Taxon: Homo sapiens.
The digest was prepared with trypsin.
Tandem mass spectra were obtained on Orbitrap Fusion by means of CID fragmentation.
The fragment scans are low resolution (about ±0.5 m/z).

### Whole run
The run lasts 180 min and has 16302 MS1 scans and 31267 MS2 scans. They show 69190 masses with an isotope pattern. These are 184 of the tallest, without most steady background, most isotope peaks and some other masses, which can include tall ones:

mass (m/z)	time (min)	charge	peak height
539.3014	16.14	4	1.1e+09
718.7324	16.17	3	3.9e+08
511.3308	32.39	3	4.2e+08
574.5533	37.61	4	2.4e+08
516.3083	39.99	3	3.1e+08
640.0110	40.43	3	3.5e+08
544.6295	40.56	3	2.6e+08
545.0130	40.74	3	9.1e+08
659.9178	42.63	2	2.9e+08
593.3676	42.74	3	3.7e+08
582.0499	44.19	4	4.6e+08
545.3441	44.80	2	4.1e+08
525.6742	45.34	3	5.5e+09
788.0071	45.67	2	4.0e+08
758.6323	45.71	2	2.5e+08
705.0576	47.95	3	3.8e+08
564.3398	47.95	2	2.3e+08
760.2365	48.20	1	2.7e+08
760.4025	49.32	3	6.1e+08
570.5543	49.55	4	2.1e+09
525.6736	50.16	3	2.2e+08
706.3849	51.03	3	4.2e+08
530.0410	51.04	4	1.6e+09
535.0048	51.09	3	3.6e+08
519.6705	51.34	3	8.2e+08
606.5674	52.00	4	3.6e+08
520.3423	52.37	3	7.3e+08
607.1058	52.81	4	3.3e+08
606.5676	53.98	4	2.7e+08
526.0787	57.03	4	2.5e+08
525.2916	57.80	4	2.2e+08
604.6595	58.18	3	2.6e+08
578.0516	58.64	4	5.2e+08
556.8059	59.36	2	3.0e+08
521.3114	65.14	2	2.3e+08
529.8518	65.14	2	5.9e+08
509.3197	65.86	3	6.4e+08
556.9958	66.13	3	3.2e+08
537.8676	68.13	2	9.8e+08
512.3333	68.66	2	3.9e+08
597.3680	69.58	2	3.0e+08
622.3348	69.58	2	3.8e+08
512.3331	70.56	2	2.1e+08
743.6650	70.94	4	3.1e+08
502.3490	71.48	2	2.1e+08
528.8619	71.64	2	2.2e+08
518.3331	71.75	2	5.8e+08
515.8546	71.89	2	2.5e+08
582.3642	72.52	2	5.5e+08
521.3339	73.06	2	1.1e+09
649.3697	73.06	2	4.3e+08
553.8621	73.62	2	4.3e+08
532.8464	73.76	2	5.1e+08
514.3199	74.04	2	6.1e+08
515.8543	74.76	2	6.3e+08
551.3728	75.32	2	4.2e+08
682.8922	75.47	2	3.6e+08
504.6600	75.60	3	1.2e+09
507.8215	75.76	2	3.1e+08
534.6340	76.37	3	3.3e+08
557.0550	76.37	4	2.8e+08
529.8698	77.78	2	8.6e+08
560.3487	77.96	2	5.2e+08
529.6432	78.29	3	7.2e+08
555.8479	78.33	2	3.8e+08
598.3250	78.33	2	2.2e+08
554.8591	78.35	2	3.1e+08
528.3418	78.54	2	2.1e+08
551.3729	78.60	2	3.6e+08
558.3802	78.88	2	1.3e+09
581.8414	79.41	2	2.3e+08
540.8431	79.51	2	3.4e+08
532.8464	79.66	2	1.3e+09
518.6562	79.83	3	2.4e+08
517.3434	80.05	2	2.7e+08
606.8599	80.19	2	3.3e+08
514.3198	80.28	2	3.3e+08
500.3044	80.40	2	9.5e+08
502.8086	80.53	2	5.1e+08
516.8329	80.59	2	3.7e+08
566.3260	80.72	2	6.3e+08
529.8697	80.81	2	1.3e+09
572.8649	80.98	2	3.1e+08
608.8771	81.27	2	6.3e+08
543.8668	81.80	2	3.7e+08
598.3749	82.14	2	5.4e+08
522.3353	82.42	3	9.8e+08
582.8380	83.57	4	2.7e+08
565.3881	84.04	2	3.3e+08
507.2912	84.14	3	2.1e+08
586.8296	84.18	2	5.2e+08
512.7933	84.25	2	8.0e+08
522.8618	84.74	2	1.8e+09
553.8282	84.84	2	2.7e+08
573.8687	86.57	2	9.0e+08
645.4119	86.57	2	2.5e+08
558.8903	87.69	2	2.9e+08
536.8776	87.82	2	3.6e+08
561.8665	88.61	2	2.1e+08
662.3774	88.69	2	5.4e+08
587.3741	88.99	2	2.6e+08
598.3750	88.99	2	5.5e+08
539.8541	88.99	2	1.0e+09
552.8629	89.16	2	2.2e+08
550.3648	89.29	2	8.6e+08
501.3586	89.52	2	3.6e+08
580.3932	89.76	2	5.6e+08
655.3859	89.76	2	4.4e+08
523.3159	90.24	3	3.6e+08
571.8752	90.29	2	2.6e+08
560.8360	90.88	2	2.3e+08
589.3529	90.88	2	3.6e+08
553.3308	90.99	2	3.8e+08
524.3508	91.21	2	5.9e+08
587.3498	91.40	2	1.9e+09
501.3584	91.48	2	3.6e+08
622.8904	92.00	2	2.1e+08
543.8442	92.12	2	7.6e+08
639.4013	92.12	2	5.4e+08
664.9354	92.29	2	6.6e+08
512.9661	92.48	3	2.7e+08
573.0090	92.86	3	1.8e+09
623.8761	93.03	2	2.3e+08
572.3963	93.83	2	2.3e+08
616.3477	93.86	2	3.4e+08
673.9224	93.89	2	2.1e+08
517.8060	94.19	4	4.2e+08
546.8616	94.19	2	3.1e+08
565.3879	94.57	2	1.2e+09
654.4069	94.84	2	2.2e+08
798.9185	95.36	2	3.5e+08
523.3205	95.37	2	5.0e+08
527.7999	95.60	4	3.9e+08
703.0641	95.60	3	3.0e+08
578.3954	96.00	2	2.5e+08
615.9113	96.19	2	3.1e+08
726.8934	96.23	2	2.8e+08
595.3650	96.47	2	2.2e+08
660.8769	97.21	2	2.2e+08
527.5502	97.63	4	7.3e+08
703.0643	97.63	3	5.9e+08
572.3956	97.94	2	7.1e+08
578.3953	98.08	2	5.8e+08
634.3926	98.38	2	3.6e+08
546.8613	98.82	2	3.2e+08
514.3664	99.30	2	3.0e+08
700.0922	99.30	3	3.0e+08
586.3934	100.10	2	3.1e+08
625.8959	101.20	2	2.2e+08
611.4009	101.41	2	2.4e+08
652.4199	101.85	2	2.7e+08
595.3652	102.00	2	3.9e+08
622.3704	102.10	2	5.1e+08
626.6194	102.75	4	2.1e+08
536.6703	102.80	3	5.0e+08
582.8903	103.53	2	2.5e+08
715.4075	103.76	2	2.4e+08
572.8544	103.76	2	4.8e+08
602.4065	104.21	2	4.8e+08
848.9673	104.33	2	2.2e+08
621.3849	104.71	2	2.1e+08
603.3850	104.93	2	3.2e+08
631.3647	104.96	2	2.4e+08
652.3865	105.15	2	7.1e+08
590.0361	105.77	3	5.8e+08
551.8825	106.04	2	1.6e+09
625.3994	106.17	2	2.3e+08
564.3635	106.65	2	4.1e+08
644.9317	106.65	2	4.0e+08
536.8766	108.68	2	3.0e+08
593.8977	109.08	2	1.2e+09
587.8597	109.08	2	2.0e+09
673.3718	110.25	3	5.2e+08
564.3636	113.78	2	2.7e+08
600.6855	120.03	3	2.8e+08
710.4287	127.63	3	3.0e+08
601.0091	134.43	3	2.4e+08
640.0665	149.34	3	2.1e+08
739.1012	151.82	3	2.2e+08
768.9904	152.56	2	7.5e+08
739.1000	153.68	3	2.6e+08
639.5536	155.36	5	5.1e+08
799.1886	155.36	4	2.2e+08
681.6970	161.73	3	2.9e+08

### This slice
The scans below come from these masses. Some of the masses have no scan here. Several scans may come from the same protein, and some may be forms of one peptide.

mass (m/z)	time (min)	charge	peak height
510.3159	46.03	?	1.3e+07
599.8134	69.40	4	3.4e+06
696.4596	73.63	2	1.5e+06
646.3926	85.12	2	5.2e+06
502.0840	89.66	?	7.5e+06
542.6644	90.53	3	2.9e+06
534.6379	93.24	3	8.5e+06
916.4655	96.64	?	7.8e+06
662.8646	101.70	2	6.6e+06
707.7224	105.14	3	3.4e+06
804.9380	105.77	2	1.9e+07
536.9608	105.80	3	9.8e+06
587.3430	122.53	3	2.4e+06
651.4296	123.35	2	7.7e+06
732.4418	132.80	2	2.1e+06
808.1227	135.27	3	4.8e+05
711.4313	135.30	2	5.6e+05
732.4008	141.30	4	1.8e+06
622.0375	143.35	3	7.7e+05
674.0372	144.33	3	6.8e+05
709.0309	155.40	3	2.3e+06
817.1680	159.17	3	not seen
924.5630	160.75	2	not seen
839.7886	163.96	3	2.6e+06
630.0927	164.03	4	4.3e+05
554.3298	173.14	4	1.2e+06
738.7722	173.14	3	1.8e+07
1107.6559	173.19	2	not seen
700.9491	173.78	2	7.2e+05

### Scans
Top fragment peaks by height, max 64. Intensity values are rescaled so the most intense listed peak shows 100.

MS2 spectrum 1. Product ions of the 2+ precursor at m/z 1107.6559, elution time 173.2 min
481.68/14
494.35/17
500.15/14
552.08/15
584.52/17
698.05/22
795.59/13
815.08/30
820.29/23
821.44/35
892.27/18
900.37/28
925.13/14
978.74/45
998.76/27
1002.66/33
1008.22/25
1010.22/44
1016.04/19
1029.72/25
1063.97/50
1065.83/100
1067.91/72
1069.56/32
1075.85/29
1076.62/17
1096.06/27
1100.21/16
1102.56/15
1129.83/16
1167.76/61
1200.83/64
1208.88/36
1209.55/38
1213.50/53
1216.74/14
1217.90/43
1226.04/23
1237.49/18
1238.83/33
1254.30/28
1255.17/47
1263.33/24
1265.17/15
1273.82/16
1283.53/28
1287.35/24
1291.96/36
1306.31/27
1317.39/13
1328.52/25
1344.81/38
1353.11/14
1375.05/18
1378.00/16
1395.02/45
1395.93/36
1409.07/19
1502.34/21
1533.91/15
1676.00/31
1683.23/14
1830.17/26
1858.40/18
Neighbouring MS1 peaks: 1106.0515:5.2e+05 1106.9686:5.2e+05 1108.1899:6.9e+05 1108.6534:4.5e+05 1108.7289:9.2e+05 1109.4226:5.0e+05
Sequence: (tmt)-RPVVLFGPIADIAMEK(tmt)
Reliability: 90%
Protein: Tight junction protein 2 (TJP2, Q9UDY2)
Assigned peaks: y5 at 820.29; y9 at 1216.74; y10 at 1273.82; y12 at 1533.91; b7 at 998.76; b9 at 1208.88; b11 at 1395.02; b11 2+ at 698.05; y8-NH3 at 1102.56; b11 iso1 at 1395.93

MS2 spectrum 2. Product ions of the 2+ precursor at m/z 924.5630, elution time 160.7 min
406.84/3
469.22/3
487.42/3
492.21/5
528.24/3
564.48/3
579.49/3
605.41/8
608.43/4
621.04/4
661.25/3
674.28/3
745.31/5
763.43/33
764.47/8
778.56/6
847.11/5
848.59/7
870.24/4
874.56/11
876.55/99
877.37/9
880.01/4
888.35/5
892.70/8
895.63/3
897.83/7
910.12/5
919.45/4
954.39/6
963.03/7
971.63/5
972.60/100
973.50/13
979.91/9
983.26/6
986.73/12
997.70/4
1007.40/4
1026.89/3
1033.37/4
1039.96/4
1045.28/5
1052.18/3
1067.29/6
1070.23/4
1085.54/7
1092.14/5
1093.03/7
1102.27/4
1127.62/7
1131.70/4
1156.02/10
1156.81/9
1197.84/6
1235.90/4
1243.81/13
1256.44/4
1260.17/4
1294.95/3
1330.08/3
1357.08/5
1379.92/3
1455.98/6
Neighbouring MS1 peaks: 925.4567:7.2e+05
Sequence: (tmt)-YVISAIPPTLGMK(tmt)
Reliability: 90%
Protein: Amine oxidase [flavin-containing] B (MAOB, P27338)
Assigned peaks: y3 at 564.48; y5 at 778.56; y7 at 972.60; y8 at 1085.54; y10 at 1243.81; y12 at 1455.98; b2 at 492.21; b3 at 605.41; b5 at 763.43; b6 at 876.55; a6 at 848.59; b5 iso1 at 764.47; b6 iso1 at 877.37

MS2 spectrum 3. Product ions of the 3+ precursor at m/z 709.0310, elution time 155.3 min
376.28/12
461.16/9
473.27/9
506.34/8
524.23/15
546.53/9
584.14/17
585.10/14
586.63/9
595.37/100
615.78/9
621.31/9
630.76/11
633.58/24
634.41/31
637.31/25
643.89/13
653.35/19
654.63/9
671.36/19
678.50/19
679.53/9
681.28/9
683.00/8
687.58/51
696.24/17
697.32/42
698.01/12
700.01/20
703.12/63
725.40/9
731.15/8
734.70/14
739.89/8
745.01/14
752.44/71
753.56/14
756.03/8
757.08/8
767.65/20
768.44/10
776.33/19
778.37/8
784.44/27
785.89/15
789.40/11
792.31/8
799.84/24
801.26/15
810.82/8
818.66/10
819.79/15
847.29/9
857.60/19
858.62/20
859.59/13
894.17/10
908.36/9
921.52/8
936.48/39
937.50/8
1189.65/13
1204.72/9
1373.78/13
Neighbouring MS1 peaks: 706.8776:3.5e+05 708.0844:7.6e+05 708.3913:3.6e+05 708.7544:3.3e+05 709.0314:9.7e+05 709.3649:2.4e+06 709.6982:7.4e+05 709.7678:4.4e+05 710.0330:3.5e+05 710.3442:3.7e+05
Sequence: (tmt)-FEFVPSPGNHFIWYR
Reliability: 99%
Protein: Mitochondrial chaperone BCS1 (BCS1L, Q9Y276)
Assigned peaks: y3 at 524.23; y4 at 637.31; y5 at 784.44; y6 at 921.52; y9 at 1189.65; y9 2+ at 595.37; y11 at 1373.78; y11 2+ at 687.58; y13 2+ at 810.82; b3 at 653.35; b4 at 752.44; b6 at 936.48; b9 at 1204.72; b10 2+ at 671.36; b11 2+ at 745.01; y11-H2O 2+ at 678.50; b12-H2O 2+ at 792.31; p-H2O 3+ at 703.12; b4 iso1 at 753.56; b6 iso1 at 937.50

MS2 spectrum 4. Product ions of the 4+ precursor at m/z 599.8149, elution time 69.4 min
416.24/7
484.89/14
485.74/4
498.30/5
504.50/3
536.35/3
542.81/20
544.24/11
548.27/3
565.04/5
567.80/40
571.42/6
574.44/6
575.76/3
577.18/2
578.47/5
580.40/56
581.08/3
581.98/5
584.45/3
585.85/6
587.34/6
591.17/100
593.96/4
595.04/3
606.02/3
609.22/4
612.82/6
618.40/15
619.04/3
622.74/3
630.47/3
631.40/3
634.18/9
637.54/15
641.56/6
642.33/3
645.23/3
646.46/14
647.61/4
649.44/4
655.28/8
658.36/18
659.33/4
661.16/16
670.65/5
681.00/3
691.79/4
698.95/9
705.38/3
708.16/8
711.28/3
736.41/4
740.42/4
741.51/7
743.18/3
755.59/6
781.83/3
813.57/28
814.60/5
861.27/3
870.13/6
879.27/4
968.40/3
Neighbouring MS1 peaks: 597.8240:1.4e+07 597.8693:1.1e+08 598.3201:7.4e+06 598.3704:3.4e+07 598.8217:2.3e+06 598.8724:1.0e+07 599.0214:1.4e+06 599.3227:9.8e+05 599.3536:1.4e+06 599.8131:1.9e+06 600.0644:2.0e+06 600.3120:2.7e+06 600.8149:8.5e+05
Sequence: (tmt)-VYIHHMSPTGGTDINGALQR
Reliability: 80%
Other possibilities: none of these (20%)
Protein: Inter-alpha-trypsin inhibitor heavy chain H5 (ITIH5, Q86UX2), if the peptide is right
Assigned peaks: y3 at 416.24; y5 at 544.24; y6 at 658.36; b13 2+ at 813.57; b14 3+ at 580.40; b15 3+ at 618.40; b16 3+ at 637.54; b17 3+ at 661.16; b18 3+ at 698.95; y6 iso1 at 659.33

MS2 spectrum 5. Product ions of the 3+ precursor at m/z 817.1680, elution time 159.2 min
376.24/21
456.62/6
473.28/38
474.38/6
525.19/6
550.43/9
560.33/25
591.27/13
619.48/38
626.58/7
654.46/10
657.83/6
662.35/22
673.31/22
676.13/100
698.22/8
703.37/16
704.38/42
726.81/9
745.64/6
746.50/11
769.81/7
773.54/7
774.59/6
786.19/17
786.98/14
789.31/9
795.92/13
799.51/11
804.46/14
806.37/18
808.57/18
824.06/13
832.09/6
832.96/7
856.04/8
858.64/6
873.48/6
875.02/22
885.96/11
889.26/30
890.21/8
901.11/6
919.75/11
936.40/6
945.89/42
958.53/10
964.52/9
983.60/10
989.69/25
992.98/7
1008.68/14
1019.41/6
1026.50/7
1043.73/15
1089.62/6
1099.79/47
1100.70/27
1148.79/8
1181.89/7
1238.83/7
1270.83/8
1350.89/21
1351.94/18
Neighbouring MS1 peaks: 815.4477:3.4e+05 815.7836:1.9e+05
Sequence: (tmt)-RINAGLNVIGIPSEIISPK(tmt)
Reliability: 90%
Protein: Pyruvate dehydrogenase phosphatase regulatory subunit, mitochondrial (PDPR, Q8NCN5)
Assigned peaks: y1 at 376.24; y2 at 473.28; y3 at 560.33; y4 at 673.31; y8 at 1099.79; y8 2+ at 550.43; b9 2+ at 591.27; b10 2+ at 619.48; b11 at 1350.89; b11 2+ at 676.13; b15 2+ at 889.26; b16 2+ at 945.89; y10-H2O 2+ at 626.58; y2 iso1 at 474.38; y8 iso1 at 1100.70; b11 iso1 at 1351.94

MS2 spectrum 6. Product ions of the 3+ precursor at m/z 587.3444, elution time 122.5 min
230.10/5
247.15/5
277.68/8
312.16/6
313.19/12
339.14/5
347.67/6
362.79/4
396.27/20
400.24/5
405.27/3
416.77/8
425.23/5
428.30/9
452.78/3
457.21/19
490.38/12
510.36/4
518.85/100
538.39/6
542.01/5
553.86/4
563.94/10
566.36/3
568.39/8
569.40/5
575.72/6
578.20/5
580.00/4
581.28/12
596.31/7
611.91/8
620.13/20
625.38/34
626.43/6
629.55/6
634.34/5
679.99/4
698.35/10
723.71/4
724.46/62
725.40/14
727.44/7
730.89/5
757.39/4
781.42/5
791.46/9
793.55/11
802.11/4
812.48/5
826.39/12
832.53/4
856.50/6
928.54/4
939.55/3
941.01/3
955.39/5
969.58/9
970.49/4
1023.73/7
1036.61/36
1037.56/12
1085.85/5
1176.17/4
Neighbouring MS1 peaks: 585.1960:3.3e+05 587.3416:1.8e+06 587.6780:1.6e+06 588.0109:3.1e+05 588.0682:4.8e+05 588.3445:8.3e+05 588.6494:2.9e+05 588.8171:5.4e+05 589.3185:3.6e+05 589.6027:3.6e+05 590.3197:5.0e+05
Sequence: (tmt)-VQPAVPLQC(cam)LLHR
Reliability: 99%
Protein: WD repeat-containing protein 81 (WDR81, Q562E7)
Assigned peaks: y2 at 312.16; y3 at 425.23; y4 at 538.39; y5 at 698.35; y6 at 826.39; y7 at 939.55; y8 at 1036.61; y8 2+ at 518.85; y9 2+ at 568.39; b2 at 457.21; b4 at 625.38; b4 2+ at 313.19; b5 at 724.46; b9 2+ at 611.91; b12 2+ at 793.55; p-H2O 3+ at 581.28; b4 iso1 at 626.43; b5 iso1 at 725.40; y8 iso1 at 1037.56

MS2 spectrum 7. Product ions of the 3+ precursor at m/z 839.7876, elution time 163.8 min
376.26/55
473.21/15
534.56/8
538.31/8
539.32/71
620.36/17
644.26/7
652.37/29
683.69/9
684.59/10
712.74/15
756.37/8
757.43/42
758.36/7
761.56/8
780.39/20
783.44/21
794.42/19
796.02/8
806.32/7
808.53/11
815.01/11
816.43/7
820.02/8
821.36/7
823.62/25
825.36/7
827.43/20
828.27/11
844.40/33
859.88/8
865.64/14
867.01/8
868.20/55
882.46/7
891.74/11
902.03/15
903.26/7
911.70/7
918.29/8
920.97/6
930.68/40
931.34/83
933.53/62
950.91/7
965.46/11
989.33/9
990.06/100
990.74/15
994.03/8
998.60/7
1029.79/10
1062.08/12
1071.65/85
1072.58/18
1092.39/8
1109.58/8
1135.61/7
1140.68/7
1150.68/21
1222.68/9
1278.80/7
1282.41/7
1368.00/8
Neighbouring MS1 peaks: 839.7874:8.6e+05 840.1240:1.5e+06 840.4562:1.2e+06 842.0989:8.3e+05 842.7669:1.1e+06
Sequence: (tmt)-ATNQISPAQVQGYFMLYK(tmt)
Reliability: 99%
Protein: Mitochondrial chaperone BCS1 (BCS1L, Q9Y276)
Assigned peaks: y1 at 376.26; y2 at 539.32; y3 at 652.37; y4 at 783.44; y5 at 930.68; y7 at 1150.68; y8 at 1278.80; b4 at 644.26; b5 at 757.43; b6 at 844.40; b9 at 1140.68; b10 2+ at 620.36; b11 2+ at 684.59; b12 2+ at 712.74; b13 2+ at 794.42; b14 2+ at 868.20; b15 2+ at 933.53; b16 2+ at 990.06; b17 2+ at 1071.65; b6-NH3 at 827.43; b10-NH3 at 1222.68; a6 at 816.43; b5 iso1 at 758.36; b6-NH3 iso1 at 828.27

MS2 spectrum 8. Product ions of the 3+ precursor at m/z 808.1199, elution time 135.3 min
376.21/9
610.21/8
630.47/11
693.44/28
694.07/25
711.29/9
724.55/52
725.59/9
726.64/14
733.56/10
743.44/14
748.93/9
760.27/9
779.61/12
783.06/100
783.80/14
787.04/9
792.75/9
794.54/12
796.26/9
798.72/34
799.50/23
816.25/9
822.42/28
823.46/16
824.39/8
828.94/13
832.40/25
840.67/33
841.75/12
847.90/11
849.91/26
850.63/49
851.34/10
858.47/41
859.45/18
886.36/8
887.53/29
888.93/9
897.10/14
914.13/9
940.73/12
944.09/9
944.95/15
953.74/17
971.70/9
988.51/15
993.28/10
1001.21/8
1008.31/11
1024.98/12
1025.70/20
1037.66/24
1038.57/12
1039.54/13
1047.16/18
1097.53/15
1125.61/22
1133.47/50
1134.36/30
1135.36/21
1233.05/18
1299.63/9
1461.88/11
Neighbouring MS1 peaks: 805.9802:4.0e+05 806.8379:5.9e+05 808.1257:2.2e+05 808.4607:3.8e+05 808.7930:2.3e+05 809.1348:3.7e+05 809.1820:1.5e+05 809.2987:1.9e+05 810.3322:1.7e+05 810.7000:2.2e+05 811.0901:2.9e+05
Sequence: (tmt)-TWLIDLGK(tmt)PTDC(cam)STK(tmt)
Reliability: 95%
Protein: Isoform 2 of Lymphocyte antigen 75 (LY75, O60449-2) (or a close relative)
Assigned peaks: y1 at 376.21; y4 at 724.55; y6 at 940.73; y7 at 1037.66; y9 2+ at 726.64; y10 2+ at 783.06; y11 2+ at 840.67; y12 2+ at 897.10; b3 at 630.47; b4 at 743.44; b5 at 858.47; b6 at 971.70; b8 2+ at 693.44; b10 2+ at 792.75; y5-NH3 at 822.42; y13 2+ or b6-H2O at 953.74; y5-NH3 iso1 at 823.46; b5 iso1 at 859.45; y7 iso1 at 1038.57

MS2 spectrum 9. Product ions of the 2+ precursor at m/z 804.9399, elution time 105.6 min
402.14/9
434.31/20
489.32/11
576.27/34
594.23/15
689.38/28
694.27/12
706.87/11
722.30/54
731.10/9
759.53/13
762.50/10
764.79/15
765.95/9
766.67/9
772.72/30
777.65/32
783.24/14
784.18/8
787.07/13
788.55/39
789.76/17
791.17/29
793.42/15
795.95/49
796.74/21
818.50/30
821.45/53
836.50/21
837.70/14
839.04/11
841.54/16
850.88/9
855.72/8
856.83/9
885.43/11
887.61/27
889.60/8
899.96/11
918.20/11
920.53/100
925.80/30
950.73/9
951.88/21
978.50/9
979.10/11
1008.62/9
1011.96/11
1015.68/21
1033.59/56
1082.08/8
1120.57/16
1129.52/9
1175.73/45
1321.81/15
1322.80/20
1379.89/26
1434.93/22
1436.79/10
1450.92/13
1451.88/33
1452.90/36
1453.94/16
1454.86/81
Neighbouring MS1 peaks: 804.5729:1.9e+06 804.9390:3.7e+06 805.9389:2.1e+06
Sequence: (tmt)-GFC(cam)QVVISSNLR
Reliability: 99%
Protein: Solute carrier family 12 member 5 (SLC12A5, Q9H2X9)
Assigned peaks: y4 at 489.32; y5 at 576.27; y6 at 689.38; y7 at 788.55; y8 at 887.61; y9 at 1015.68; y10 at 1175.73; y11 at 1322.80; b2 at 434.31; b3 at 594.23; b4 at 722.30; b5 at 821.45; b6 at 920.53; b7 at 1033.59; b8 at 1120.57; b10 at 1321.81; b11 at 1434.93; a5 at 793.42; p-H2O 2+ at 795.95

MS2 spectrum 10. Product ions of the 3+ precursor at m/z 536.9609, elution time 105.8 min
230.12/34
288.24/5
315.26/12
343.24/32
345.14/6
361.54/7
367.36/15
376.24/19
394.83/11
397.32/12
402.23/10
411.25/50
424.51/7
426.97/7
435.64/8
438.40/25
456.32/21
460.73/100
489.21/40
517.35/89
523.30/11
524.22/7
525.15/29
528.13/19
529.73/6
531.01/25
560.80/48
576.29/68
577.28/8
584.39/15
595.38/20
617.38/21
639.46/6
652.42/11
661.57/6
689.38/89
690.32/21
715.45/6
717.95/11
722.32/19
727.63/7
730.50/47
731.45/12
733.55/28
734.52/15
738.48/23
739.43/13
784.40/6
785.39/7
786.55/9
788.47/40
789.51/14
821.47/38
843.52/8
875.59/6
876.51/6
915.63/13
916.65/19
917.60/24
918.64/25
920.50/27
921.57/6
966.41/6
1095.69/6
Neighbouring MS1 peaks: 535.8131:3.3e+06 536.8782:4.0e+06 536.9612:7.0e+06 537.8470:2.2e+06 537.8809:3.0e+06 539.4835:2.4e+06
Same neutral mass as scan 9, at another charge and at about the same time. Shared peaks include that scan's b4, b5, b6, y4, y5, y6 and y7.
Sequence: (tmt)-GFC(cam)QVVISSNLR
Reliability: 99%
Protein: Solute carrier family 12 member 5 (SLC12A5, Q9H2X9)
Assigned peaks: y2 at 288.24; y3 at 402.23; y4 at 489.21; y5 at 576.29; y6 at 689.38; y6 2+ at 345.14; y7 at 788.47; y7 2+ at 394.83; b4 at 722.32; b5 at 821.47; b5 2+ at 411.25; b6 at 920.50; b6 2+ at 460.73; b7 2+ at 517.35; b8 2+ at 560.80; b10 2+ at 661.57; b11 2+ at 717.95; b9-H2O 2+ at 595.38; b10-H2O 2+ at 652.42; p-H2O 3+ at 531.01; y5 iso1 at 577.28; y6 iso1 at 690.32; y7 iso1 at 789.51; b6 iso1 at 921.57

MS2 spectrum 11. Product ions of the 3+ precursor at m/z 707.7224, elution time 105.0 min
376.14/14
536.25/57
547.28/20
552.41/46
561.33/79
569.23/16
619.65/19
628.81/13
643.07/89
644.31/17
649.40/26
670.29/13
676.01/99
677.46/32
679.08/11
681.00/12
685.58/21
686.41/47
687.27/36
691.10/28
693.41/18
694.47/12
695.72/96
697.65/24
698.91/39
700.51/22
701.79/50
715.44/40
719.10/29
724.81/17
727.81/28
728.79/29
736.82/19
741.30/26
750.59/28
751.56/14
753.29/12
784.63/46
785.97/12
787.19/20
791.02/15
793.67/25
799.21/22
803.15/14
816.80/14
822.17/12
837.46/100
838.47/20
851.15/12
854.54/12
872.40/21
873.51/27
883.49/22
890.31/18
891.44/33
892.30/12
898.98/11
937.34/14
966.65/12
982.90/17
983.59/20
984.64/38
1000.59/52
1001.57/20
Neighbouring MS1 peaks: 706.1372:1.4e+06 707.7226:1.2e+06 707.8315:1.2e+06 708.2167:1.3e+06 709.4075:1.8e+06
Sequence: (tmt)-LAGPFPATHYSTLC(cam)K(tmt)
Reliability: 99%
Protein: Serine/threonine-protein kinase N1 (PKN1, Q16512)
Assigned peaks: y1 at 376.14; y2 at 536.25; y3 at 649.40; y4 at 750.59; y5 at 837.46; y6 at 1000.59; y7 2+ at 569.23; y13 2+ at 854.54; y14 2+ at 890.31; b5 at 715.44; b7 at 883.49; b8 at 984.64; b9 2+ at 561.33; b10 2+ at 643.07; b11 2+ at 686.41; b12 2+ at 736.82; b13 2+ at 793.67; b14 2+ at 873.51; p-H2O 3+ at 701.79; y4 iso1 at 751.56; y5 iso1 at 838.47; y6 iso1 at 1001.57

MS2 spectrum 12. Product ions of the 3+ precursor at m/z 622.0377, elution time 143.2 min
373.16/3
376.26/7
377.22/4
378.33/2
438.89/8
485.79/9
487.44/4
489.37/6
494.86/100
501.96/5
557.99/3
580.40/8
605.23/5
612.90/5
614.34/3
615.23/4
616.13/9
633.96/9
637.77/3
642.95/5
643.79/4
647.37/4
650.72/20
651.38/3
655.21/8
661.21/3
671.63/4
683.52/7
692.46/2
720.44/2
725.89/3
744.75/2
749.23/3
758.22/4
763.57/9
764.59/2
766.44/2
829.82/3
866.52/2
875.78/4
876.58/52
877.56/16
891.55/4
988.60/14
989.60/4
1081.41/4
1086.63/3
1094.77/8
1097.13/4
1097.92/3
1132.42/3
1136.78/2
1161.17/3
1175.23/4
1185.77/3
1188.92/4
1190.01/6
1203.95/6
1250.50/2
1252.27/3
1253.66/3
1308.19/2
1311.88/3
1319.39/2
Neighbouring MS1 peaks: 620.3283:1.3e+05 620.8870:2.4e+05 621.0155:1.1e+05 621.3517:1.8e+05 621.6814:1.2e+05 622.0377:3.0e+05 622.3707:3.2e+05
Compared with scan 2, this peptide measures about 15.98 Da heavier. The peaks in common include that scan's b5 and b6. Shifted by that mass: scan 2's y3 to 580.40, y7 to 988.60.
Sequence: (tmt)-YVISAIPPTLGM(ox)K(tmt)
Reliability: 99%
Protein: Amine oxidase [flavin-containing] B (MAOB, P27338)
Assigned peaks: y1 at 376.26; y3 at 580.40; y6 at 891.55; y7 at 988.60; y7 2+ at 494.86; b4 at 692.46; b5 at 763.57; b6 at 876.58; b6 2+ at 438.89; b7 2+ at 487.44; b10 2+ at 642.95; y7-H2O 2+ at 485.79; b10-H2O 2+ at 633.96; p-H2O 3+ at 616.13; b5 iso1 at 764.59; b6 iso1 at 877.56; y7 iso1 at 989.60

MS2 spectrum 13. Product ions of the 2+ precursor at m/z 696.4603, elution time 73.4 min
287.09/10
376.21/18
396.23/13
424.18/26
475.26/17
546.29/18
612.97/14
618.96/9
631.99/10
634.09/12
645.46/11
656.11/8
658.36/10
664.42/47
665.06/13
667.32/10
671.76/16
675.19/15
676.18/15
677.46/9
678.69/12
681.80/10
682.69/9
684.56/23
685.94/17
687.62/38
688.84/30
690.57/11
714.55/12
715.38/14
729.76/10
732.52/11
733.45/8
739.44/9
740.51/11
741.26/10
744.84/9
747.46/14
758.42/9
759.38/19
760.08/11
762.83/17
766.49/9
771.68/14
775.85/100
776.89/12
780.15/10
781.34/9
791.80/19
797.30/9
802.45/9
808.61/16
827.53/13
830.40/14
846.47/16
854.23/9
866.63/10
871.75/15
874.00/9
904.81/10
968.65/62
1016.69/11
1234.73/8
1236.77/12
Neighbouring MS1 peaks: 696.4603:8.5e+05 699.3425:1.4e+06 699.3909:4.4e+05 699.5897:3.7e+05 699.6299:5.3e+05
Sequence: (tmt)-GHPLLVAVK(tmt)
Reliability: 99%
Protein: Epithelial discoidin domain-containing receptor 1 (DDR1, Q08345)
Assigned peaks: y1 at 376.21; y2 at 475.26; y3 at 546.29; y4 at 645.46; y5 at 758.42; y7 at 968.65; b1 at 287.09; b2 at 424.18; b5 at 747.46; b6 at 846.47; b8 at 1016.69; a2 at 396.23; p-H2O 2+ at 687.62

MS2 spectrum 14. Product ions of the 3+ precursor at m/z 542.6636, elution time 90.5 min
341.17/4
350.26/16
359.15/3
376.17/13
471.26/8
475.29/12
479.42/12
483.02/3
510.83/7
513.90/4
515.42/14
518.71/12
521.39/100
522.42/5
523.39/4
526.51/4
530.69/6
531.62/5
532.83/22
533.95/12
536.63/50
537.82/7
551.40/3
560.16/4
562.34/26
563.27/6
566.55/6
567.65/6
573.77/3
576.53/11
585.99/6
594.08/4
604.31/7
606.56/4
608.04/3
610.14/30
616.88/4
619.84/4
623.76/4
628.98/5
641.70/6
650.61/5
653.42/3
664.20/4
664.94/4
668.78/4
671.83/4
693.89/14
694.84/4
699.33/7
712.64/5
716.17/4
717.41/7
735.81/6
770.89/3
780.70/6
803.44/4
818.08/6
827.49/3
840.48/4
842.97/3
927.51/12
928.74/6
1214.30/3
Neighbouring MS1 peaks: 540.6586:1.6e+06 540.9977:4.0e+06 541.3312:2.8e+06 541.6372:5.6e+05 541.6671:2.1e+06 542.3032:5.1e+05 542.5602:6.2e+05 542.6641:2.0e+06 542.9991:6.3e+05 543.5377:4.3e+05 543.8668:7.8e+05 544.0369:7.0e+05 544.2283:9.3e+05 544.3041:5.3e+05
Sequence: (tmt)-LM(ox)NLPLHSVK(tmt)
Reliability: 98%
Protein: Protein Niban 1 (NIBAN1, Q9BZQ8)
Assigned peaks: y1 at 376.17; y2 at 475.29; y3 at 562.34; y4 2+ at 350.26; b3 at 604.31; b4 at 717.41; b6 at 927.51; b7 2+ at 532.83; b8 2+ at 576.53; p-H2O 3+ at 536.63; y3 iso1 at 563.27

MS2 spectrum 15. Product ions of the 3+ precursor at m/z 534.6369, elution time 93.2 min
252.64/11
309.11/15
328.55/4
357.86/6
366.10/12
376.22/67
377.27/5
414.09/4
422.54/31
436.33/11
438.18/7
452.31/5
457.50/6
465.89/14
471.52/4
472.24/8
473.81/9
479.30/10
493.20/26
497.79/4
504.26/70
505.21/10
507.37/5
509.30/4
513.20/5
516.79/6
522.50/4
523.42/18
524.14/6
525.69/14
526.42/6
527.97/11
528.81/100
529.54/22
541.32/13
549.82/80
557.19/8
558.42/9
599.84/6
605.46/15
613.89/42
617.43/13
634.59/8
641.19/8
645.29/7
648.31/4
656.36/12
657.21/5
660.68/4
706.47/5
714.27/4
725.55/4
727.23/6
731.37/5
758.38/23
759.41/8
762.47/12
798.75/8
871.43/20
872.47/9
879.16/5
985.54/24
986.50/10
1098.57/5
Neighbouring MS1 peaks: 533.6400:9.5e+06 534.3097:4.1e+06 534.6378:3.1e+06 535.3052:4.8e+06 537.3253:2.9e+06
Sequence: YHC(cam)ALILNLQK(tmt)
Reliability: 99%
Protein: Isoform 2 of Lymphocyte antigen 75 (LY75, O60449-2) (or a close relative)
Assigned peaks: y1 at 376.22; y2 at 504.26; y2 2+ at 252.64; y3 at 617.43; y4 at 731.37; y5 2+ at 422.54; y6 2+ at 479.30; b5 at 645.29; b6 at 758.38; b7 at 871.43; b7 2+ at 436.33; b8 at 985.54; b8 2+ at 493.20; b9 at 1098.57; b9 2+ at 549.82; b10 2+ at 613.89; p-H2O 3+ at 528.81; y1 iso1 at 377.27; y2 iso1 at 505.21; b6 iso1 at 759.41; b7 iso1 at 872.47; b8 iso1 at 986.50

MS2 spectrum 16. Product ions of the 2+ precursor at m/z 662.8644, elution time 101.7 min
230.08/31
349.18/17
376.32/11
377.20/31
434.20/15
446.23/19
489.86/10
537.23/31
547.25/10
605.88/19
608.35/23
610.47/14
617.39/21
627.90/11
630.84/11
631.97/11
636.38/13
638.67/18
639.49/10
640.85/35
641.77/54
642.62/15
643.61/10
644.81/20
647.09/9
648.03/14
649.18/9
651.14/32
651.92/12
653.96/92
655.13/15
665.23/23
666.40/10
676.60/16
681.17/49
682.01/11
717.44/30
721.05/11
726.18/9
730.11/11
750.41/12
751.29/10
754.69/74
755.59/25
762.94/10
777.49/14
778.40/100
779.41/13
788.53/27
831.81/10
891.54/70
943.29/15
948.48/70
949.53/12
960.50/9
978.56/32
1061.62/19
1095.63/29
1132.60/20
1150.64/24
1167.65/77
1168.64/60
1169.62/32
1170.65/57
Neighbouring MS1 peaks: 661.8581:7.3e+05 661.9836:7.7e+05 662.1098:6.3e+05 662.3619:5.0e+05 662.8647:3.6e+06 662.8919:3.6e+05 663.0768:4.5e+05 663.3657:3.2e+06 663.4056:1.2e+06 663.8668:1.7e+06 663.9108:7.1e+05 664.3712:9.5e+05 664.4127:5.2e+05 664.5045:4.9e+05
Sequence: (tmt)-FC(cam)AGILSTAR
Reliability: 99%
Protein: Pyruvate dehydrogenase phosphatase regulatory subunit, mitochondrial (PDPR, Q8NCN5)
Assigned peaks: y4 at 434.20; y5 at 547.25; y7 at 717.44; y8 at 788.53; y9 at 948.48; b1 at 377.20; b2 at 537.23; b3 at 608.35; b4 at 665.23; b5 at 778.40; b6 at 891.54; b7 at 978.56; b9 at 1150.64; b7-H2O at 960.50; b8-H2O at 1061.62; b9-H2O at 1132.60; a1 at 349.18; a5 at 750.41; p-H2O 2+ at 653.96; b4 iso1 at 666.40; b5 iso1 at 779.41; y9 iso1 at 949.53

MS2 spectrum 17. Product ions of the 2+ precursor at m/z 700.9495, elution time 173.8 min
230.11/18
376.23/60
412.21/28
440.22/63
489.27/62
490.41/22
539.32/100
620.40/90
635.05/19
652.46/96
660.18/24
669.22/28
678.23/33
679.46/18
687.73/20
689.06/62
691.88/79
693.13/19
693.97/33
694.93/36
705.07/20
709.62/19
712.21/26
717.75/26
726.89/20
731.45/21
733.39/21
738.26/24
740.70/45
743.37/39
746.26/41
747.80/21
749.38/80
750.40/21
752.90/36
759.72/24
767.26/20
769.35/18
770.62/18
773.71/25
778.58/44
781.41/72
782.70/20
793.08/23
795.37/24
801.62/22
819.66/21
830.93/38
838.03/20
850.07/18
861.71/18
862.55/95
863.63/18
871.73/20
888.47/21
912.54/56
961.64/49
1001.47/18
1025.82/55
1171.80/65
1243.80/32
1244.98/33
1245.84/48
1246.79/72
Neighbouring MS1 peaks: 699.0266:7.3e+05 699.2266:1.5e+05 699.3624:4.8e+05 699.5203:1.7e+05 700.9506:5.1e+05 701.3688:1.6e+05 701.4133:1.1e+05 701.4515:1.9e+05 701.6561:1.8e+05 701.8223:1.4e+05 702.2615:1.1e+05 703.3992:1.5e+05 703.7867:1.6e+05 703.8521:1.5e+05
Sequence: (tmt)-PLVLEMLK(tmt)
Reliability: 99%
Protein: Probable N-acetyltransferase 14 (NAT14, Q8WUY8)
Assigned peaks: y1 at 376.23; y2 at 489.27; y3 at 620.40; y4 at 749.38; y5 at 862.55; y6 at 961.64; b2 at 440.22; b3 at 539.32; b4 at 652.46; b5 at 781.41; b6 at 912.54; y4-H2O at 731.45; a2 at 412.21; p-H2O 2+ at 691.88; y2 iso1 at 490.41; y4 iso1 at 750.40; y5 iso1 at 863.63

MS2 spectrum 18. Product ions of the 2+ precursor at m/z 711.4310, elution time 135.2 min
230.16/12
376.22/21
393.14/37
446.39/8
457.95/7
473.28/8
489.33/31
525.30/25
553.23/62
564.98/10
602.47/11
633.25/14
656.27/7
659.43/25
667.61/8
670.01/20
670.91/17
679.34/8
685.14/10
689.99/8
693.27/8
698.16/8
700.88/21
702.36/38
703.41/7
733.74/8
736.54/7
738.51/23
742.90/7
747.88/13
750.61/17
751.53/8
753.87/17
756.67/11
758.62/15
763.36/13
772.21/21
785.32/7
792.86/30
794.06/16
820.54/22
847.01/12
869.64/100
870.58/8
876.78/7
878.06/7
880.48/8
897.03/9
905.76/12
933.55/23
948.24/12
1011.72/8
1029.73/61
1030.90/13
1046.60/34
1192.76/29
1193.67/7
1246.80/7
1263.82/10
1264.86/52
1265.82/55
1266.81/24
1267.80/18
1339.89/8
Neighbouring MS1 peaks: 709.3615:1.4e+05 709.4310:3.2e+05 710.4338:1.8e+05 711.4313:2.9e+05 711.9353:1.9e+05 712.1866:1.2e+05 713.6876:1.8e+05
Sequence: (tmt)-YC(cam)PLGLLK(tmt)
Reliability: 99%
Protein: Cysteine-rich motor neuron 1 protein (CRIM1, Q9NZV1)
Assigned peaks: y1 at 376.22; y2 at 489.33; y3 at 602.47; y4 at 659.43; y6 at 869.64; y7 at 1029.73; b1 at 393.14; b2 at 553.23; b4 at 763.36; b5 at 820.54; b6 at 933.55; b7 at 1046.60; y7-H2O at 1011.72; a2 at 525.30; p-H2O 2+ at 702.36; y6 iso1 at 870.58; y7 iso1 at 1030.90

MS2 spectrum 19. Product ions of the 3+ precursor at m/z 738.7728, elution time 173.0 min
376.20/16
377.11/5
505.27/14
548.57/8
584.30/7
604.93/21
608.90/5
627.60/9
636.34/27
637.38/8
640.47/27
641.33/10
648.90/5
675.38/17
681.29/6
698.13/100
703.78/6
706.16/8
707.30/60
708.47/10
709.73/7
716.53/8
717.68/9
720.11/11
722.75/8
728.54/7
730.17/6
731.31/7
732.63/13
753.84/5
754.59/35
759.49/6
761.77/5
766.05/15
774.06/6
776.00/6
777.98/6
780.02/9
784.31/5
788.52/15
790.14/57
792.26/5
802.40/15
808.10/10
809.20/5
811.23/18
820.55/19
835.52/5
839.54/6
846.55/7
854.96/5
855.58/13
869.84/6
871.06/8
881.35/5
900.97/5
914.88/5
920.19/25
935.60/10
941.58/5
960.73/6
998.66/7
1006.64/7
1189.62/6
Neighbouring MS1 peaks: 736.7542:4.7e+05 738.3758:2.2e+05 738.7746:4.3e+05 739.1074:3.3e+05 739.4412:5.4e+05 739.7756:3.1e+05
Same neutral mass as scan 1, in a different charge state and at about the same time. Shared peaks include scan 1's b7, b11 2+ and y5.
Sequence: (tmt)-RPVVLFGPIADIAMEK(tmt)
Reliability: 99%
Protein: Tight junction protein 2 (TJP2, Q9UDY2)
Assigned peaks: y1 at 376.20; y2 at 505.27; y3 at 636.34; y4 at 707.30; y5 at 820.55; y6 at 935.60; y7 at 1006.64; y9 2+ at 608.90; b4 at 681.29; b6 at 941.58; b7 at 998.66; b8 2+ at 548.57; b9 2+ at 604.93; b10 2+ at 640.47; b11 2+ at 698.13; b12 2+ at 754.59; b13 2+ at 790.14; b14 2+ at 855.58; b15 2+ at 920.19; y5-H2O at 802.40; y13-H2O 2+ at 808.10; y1 iso1 at 377.11; y4 iso1 at 708.47

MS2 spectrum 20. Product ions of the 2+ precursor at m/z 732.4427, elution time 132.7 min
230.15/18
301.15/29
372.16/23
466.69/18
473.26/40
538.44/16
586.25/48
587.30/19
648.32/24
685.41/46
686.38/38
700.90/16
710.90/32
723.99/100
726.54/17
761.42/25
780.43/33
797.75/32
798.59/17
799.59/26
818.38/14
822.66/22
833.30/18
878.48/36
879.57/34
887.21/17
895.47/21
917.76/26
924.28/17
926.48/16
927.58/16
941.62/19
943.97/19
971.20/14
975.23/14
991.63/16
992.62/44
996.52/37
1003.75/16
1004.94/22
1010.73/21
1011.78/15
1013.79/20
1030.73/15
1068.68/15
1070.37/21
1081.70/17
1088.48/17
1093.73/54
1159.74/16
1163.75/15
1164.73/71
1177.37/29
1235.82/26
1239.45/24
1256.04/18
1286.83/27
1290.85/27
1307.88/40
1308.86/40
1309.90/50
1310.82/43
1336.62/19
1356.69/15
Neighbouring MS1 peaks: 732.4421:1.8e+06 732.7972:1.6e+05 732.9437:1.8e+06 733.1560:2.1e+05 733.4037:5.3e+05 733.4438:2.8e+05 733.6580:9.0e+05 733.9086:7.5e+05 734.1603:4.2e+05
Sequence: (tmt)-AATIVLQSYLR
Reliability: 99%
Protein: Unconventional myosin-Va (MYO5A, Q9Y4I1)
Assigned peaks: y7 at 878.48; y8 at 991.63; y10 at 1163.75; b1 at 301.15; b2 at 372.16; b3 at 473.26; b4 at 586.25; b5 at 685.41; b7 at 926.48; y5-H2O at 648.32; y6-H2O at 761.42; b6-H2O at 780.43; b8-NH3 at 996.52; b4 iso1 at 587.30

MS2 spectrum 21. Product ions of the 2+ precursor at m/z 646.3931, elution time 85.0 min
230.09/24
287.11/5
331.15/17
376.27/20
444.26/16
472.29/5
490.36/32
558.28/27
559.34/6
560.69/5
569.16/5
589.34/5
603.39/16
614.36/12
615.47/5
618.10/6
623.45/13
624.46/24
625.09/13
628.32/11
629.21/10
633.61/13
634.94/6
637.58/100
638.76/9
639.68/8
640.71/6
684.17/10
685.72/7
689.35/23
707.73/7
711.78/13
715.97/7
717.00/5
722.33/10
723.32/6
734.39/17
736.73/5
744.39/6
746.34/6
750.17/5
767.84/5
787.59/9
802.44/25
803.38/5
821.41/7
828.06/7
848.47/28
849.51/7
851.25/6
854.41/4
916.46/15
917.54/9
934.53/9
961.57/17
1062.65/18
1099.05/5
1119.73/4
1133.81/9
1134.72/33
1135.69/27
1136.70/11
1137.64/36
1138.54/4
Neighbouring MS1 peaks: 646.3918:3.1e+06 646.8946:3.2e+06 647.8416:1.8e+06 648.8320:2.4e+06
Sequence: (tmt)-TLNMINK(tmt)
Reliability: 99%
Protein: Exportin-1 (XPO1, O14980)
Assigned peaks: y1 at 376.27; y2 at 490.36; y3 at 603.39; y4 at 734.39; y5 at 848.47; y6 at 961.57; b1 at 331.15; b2 at 444.26; b3 at 558.28; b4 at 689.35; b5 at 802.44; b6 at 916.46; y2-H2O at 472.29; p-H2O 2+ at 637.58; b3 iso1 at 559.34; b5 iso1 at 803.38; y5 iso1 at 849.51; b6 iso1 at 917.54

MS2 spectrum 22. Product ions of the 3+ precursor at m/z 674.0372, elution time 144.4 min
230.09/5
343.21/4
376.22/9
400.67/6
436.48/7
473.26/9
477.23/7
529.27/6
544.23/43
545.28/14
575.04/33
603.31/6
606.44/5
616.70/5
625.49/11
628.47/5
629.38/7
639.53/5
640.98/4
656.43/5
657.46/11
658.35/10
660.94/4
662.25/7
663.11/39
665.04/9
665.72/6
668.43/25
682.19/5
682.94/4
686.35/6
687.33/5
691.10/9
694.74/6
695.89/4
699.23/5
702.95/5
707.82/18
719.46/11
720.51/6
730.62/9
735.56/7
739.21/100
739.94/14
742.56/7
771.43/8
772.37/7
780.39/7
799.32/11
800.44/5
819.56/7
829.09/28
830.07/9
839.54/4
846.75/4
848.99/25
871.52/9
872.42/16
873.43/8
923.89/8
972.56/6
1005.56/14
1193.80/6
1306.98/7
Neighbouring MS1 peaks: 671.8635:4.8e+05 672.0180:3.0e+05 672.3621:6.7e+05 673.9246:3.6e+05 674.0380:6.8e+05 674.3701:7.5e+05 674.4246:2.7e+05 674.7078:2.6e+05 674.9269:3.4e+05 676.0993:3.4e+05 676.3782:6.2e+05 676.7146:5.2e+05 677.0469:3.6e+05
Sequence: (tmt)-SLLSGLANYTNLPQGSR
Reliability: 99%
Protein: Solute carrier family 12 member 5 (SLC12A5, Q9H2X9)
Assigned peaks: y5 at 544.23; y6 at 657.46; y7 at 771.43; y8 at 872.42; b7 at 871.52; b9 2+ at 575.04; b10 2+ at 625.49; b16 2+ at 923.89; b12 2+ or y14 2+ at 739.21; p-H2O 3+ at 668.43; y5 iso1 at 545.28; y8 iso1 at 873.43

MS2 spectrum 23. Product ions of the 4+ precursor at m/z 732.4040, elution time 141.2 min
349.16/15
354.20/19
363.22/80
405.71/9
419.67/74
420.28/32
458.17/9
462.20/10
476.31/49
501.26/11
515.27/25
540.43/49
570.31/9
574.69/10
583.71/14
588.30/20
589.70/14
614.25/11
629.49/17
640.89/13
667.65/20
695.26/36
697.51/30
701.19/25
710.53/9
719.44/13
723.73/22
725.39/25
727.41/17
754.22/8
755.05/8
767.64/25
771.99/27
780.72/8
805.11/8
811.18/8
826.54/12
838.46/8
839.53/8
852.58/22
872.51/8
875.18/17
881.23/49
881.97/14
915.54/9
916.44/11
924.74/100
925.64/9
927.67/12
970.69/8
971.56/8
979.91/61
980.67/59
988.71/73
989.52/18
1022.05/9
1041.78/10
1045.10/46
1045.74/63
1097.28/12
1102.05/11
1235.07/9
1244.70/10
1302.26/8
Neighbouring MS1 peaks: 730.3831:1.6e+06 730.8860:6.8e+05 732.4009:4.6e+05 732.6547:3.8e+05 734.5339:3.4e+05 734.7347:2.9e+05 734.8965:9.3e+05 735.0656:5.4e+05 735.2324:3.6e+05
Sequence: (tmt)-DGVSHLIQSGGLGGLQHNTVLVGWPR
Reliability: 90%
Protein: Solute carrier family 12 member 5 (SLC12A5, Q9H2X9)
Assigned peaks: y3 at 458.17; y4 at 515.27; y5 at 614.25; y6 at 727.41; y7 at 826.54; y8 at 927.67; y9 at 1041.78; y14 2+ at 767.64; y16 2+ at 852.58; y17 2+ at 881.23; y18 2+ at 924.74; y19 2+ at 988.71; y20 2+ at 1045.10; y21 2+ at 1102.05; y22 3+ at 780.72; b3 at 501.26; b4 at 588.30; b5 at 725.39; b5 2+ at 363.22; b6 at 838.46; b6 2+ at 419.67; b7 2+ at 476.31; b8 2+ at 540.43; b11 2+ at 640.89; b14 2+ at 754.22; b15 2+ at 811.18; b16 2+ at 875.18; b17 3+ at 629.49; b18 3+ at 667.65; b21 3+ at 771.99; b22 3+ at 805.11; b23 2+ at 1235.07; b4-H2O at 570.31; b12 2+ or y20 3+ at 697.51; y12 2+ or y6-NH3 at 710.53

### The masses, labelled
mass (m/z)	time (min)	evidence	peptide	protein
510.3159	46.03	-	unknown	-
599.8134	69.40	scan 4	(tmt)-VYIHHMSPTGGTDINGALQR (uncertain)	ITIH5, if the peptide is right
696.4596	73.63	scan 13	(tmt)-GHPLLVAVK(tmt)	DDR1
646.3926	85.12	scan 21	(tmt)-TLNMINK(tmt)	XPO1
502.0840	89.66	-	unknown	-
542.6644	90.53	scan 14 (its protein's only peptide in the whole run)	(tmt)-LM(ox)NLPLHSVK(tmt)	NIBAN1 (rests on one peptide)
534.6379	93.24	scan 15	YHC(cam)ALILNLQK(tmt)	LY75 (or a close relative)
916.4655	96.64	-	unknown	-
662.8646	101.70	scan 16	(tmt)-FC(cam)AGILSTAR	PDPR
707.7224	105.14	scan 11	(tmt)-LAGPFPATHYSTLC(cam)K(tmt)	PKN1
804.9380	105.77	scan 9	(tmt)-GFC(cam)QVVISSNLR	SLC12A5
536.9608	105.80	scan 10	(tmt)-GFC(cam)QVVISSNLR	SLC12A5
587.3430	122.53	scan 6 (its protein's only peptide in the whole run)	(tmt)-VQPAVPLQC(cam)LLHR	WDR81 (rests on one peptide)
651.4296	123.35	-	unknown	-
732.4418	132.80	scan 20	(tmt)-AATIVLQSYLR	MYO5A
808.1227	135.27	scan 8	(tmt)-TWLIDLGK(tmt)PTDC(cam)STK(tmt)	LY75 (or a close relative)
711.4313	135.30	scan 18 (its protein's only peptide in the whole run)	(tmt)-YC(cam)PLGLLK(tmt)	CRIM1 (rests on one peptide)
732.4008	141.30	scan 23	(tmt)-DGVSHLIQSGGLGGLQHNTVLVGWPR	SLC12A5
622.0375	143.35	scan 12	(tmt)-YVISAIPPTLGM(ox)K(tmt)	MAOB
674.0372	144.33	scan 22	(tmt)-SLLSGLANYTNLPQGSR	SLC12A5
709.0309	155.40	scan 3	(tmt)-FEFVPSPGNHFIWYR	BCS1L
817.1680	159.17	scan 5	(tmt)-RINAGLNVIGIPSEIISPK(tmt)	PDPR
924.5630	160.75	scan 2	(tmt)-YVISAIPPTLGMK(tmt)	MAOB
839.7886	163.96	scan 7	(tmt)-ATNQISPAQVQGYFMLYK(tmt)	BCS1L
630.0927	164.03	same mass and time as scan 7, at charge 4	(tmt)-ATNQISPAQVQGYFMLYK(tmt)	BCS1L
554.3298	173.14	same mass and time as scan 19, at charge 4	(tmt)-RPVVLFGPIADIAMEK(tmt)	TJP2
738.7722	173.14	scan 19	(tmt)-RPVVLFGPIADIAMEK(tmt)	TJP2
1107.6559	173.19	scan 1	(tmt)-RPVVLFGPIADIAMEK(tmt)	TJP2
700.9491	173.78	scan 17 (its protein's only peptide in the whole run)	(tmt)-PLVLEMLK(tmt)	NAT14 (rests on one peptide)

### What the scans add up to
- Scans 3 and 7: 2 peptides of Mitochondrial chaperone BCS1 (BCS1L, Q9Y276). These scans cover residues 95-109 and 387-404 of its 419 residues.
- Scans 5 and 16: 2 peptides of Pyruvate dehydrogenase phosphatase regulatory subunit, mitochondrial (PDPR, Q8NCN5). These scans cover residues 84-93 and 142-160 of its 879 residues.
- Scans 8 and 15: 2 peptides of Isoform 2 of Lymphocyte antigen 75 (LY75, O60449-2). These scans cover residues 911-925 and 1058-1068 of its 1873 residues. Each could also come from a close relative.
- Scans 9, 10, 22 and 23: 3 peptides of Solute carrier family 12 member 5 (SLC12A5, Q9H2X9). These scans cover residues 83-99 and 763-800 of its 1139 residues.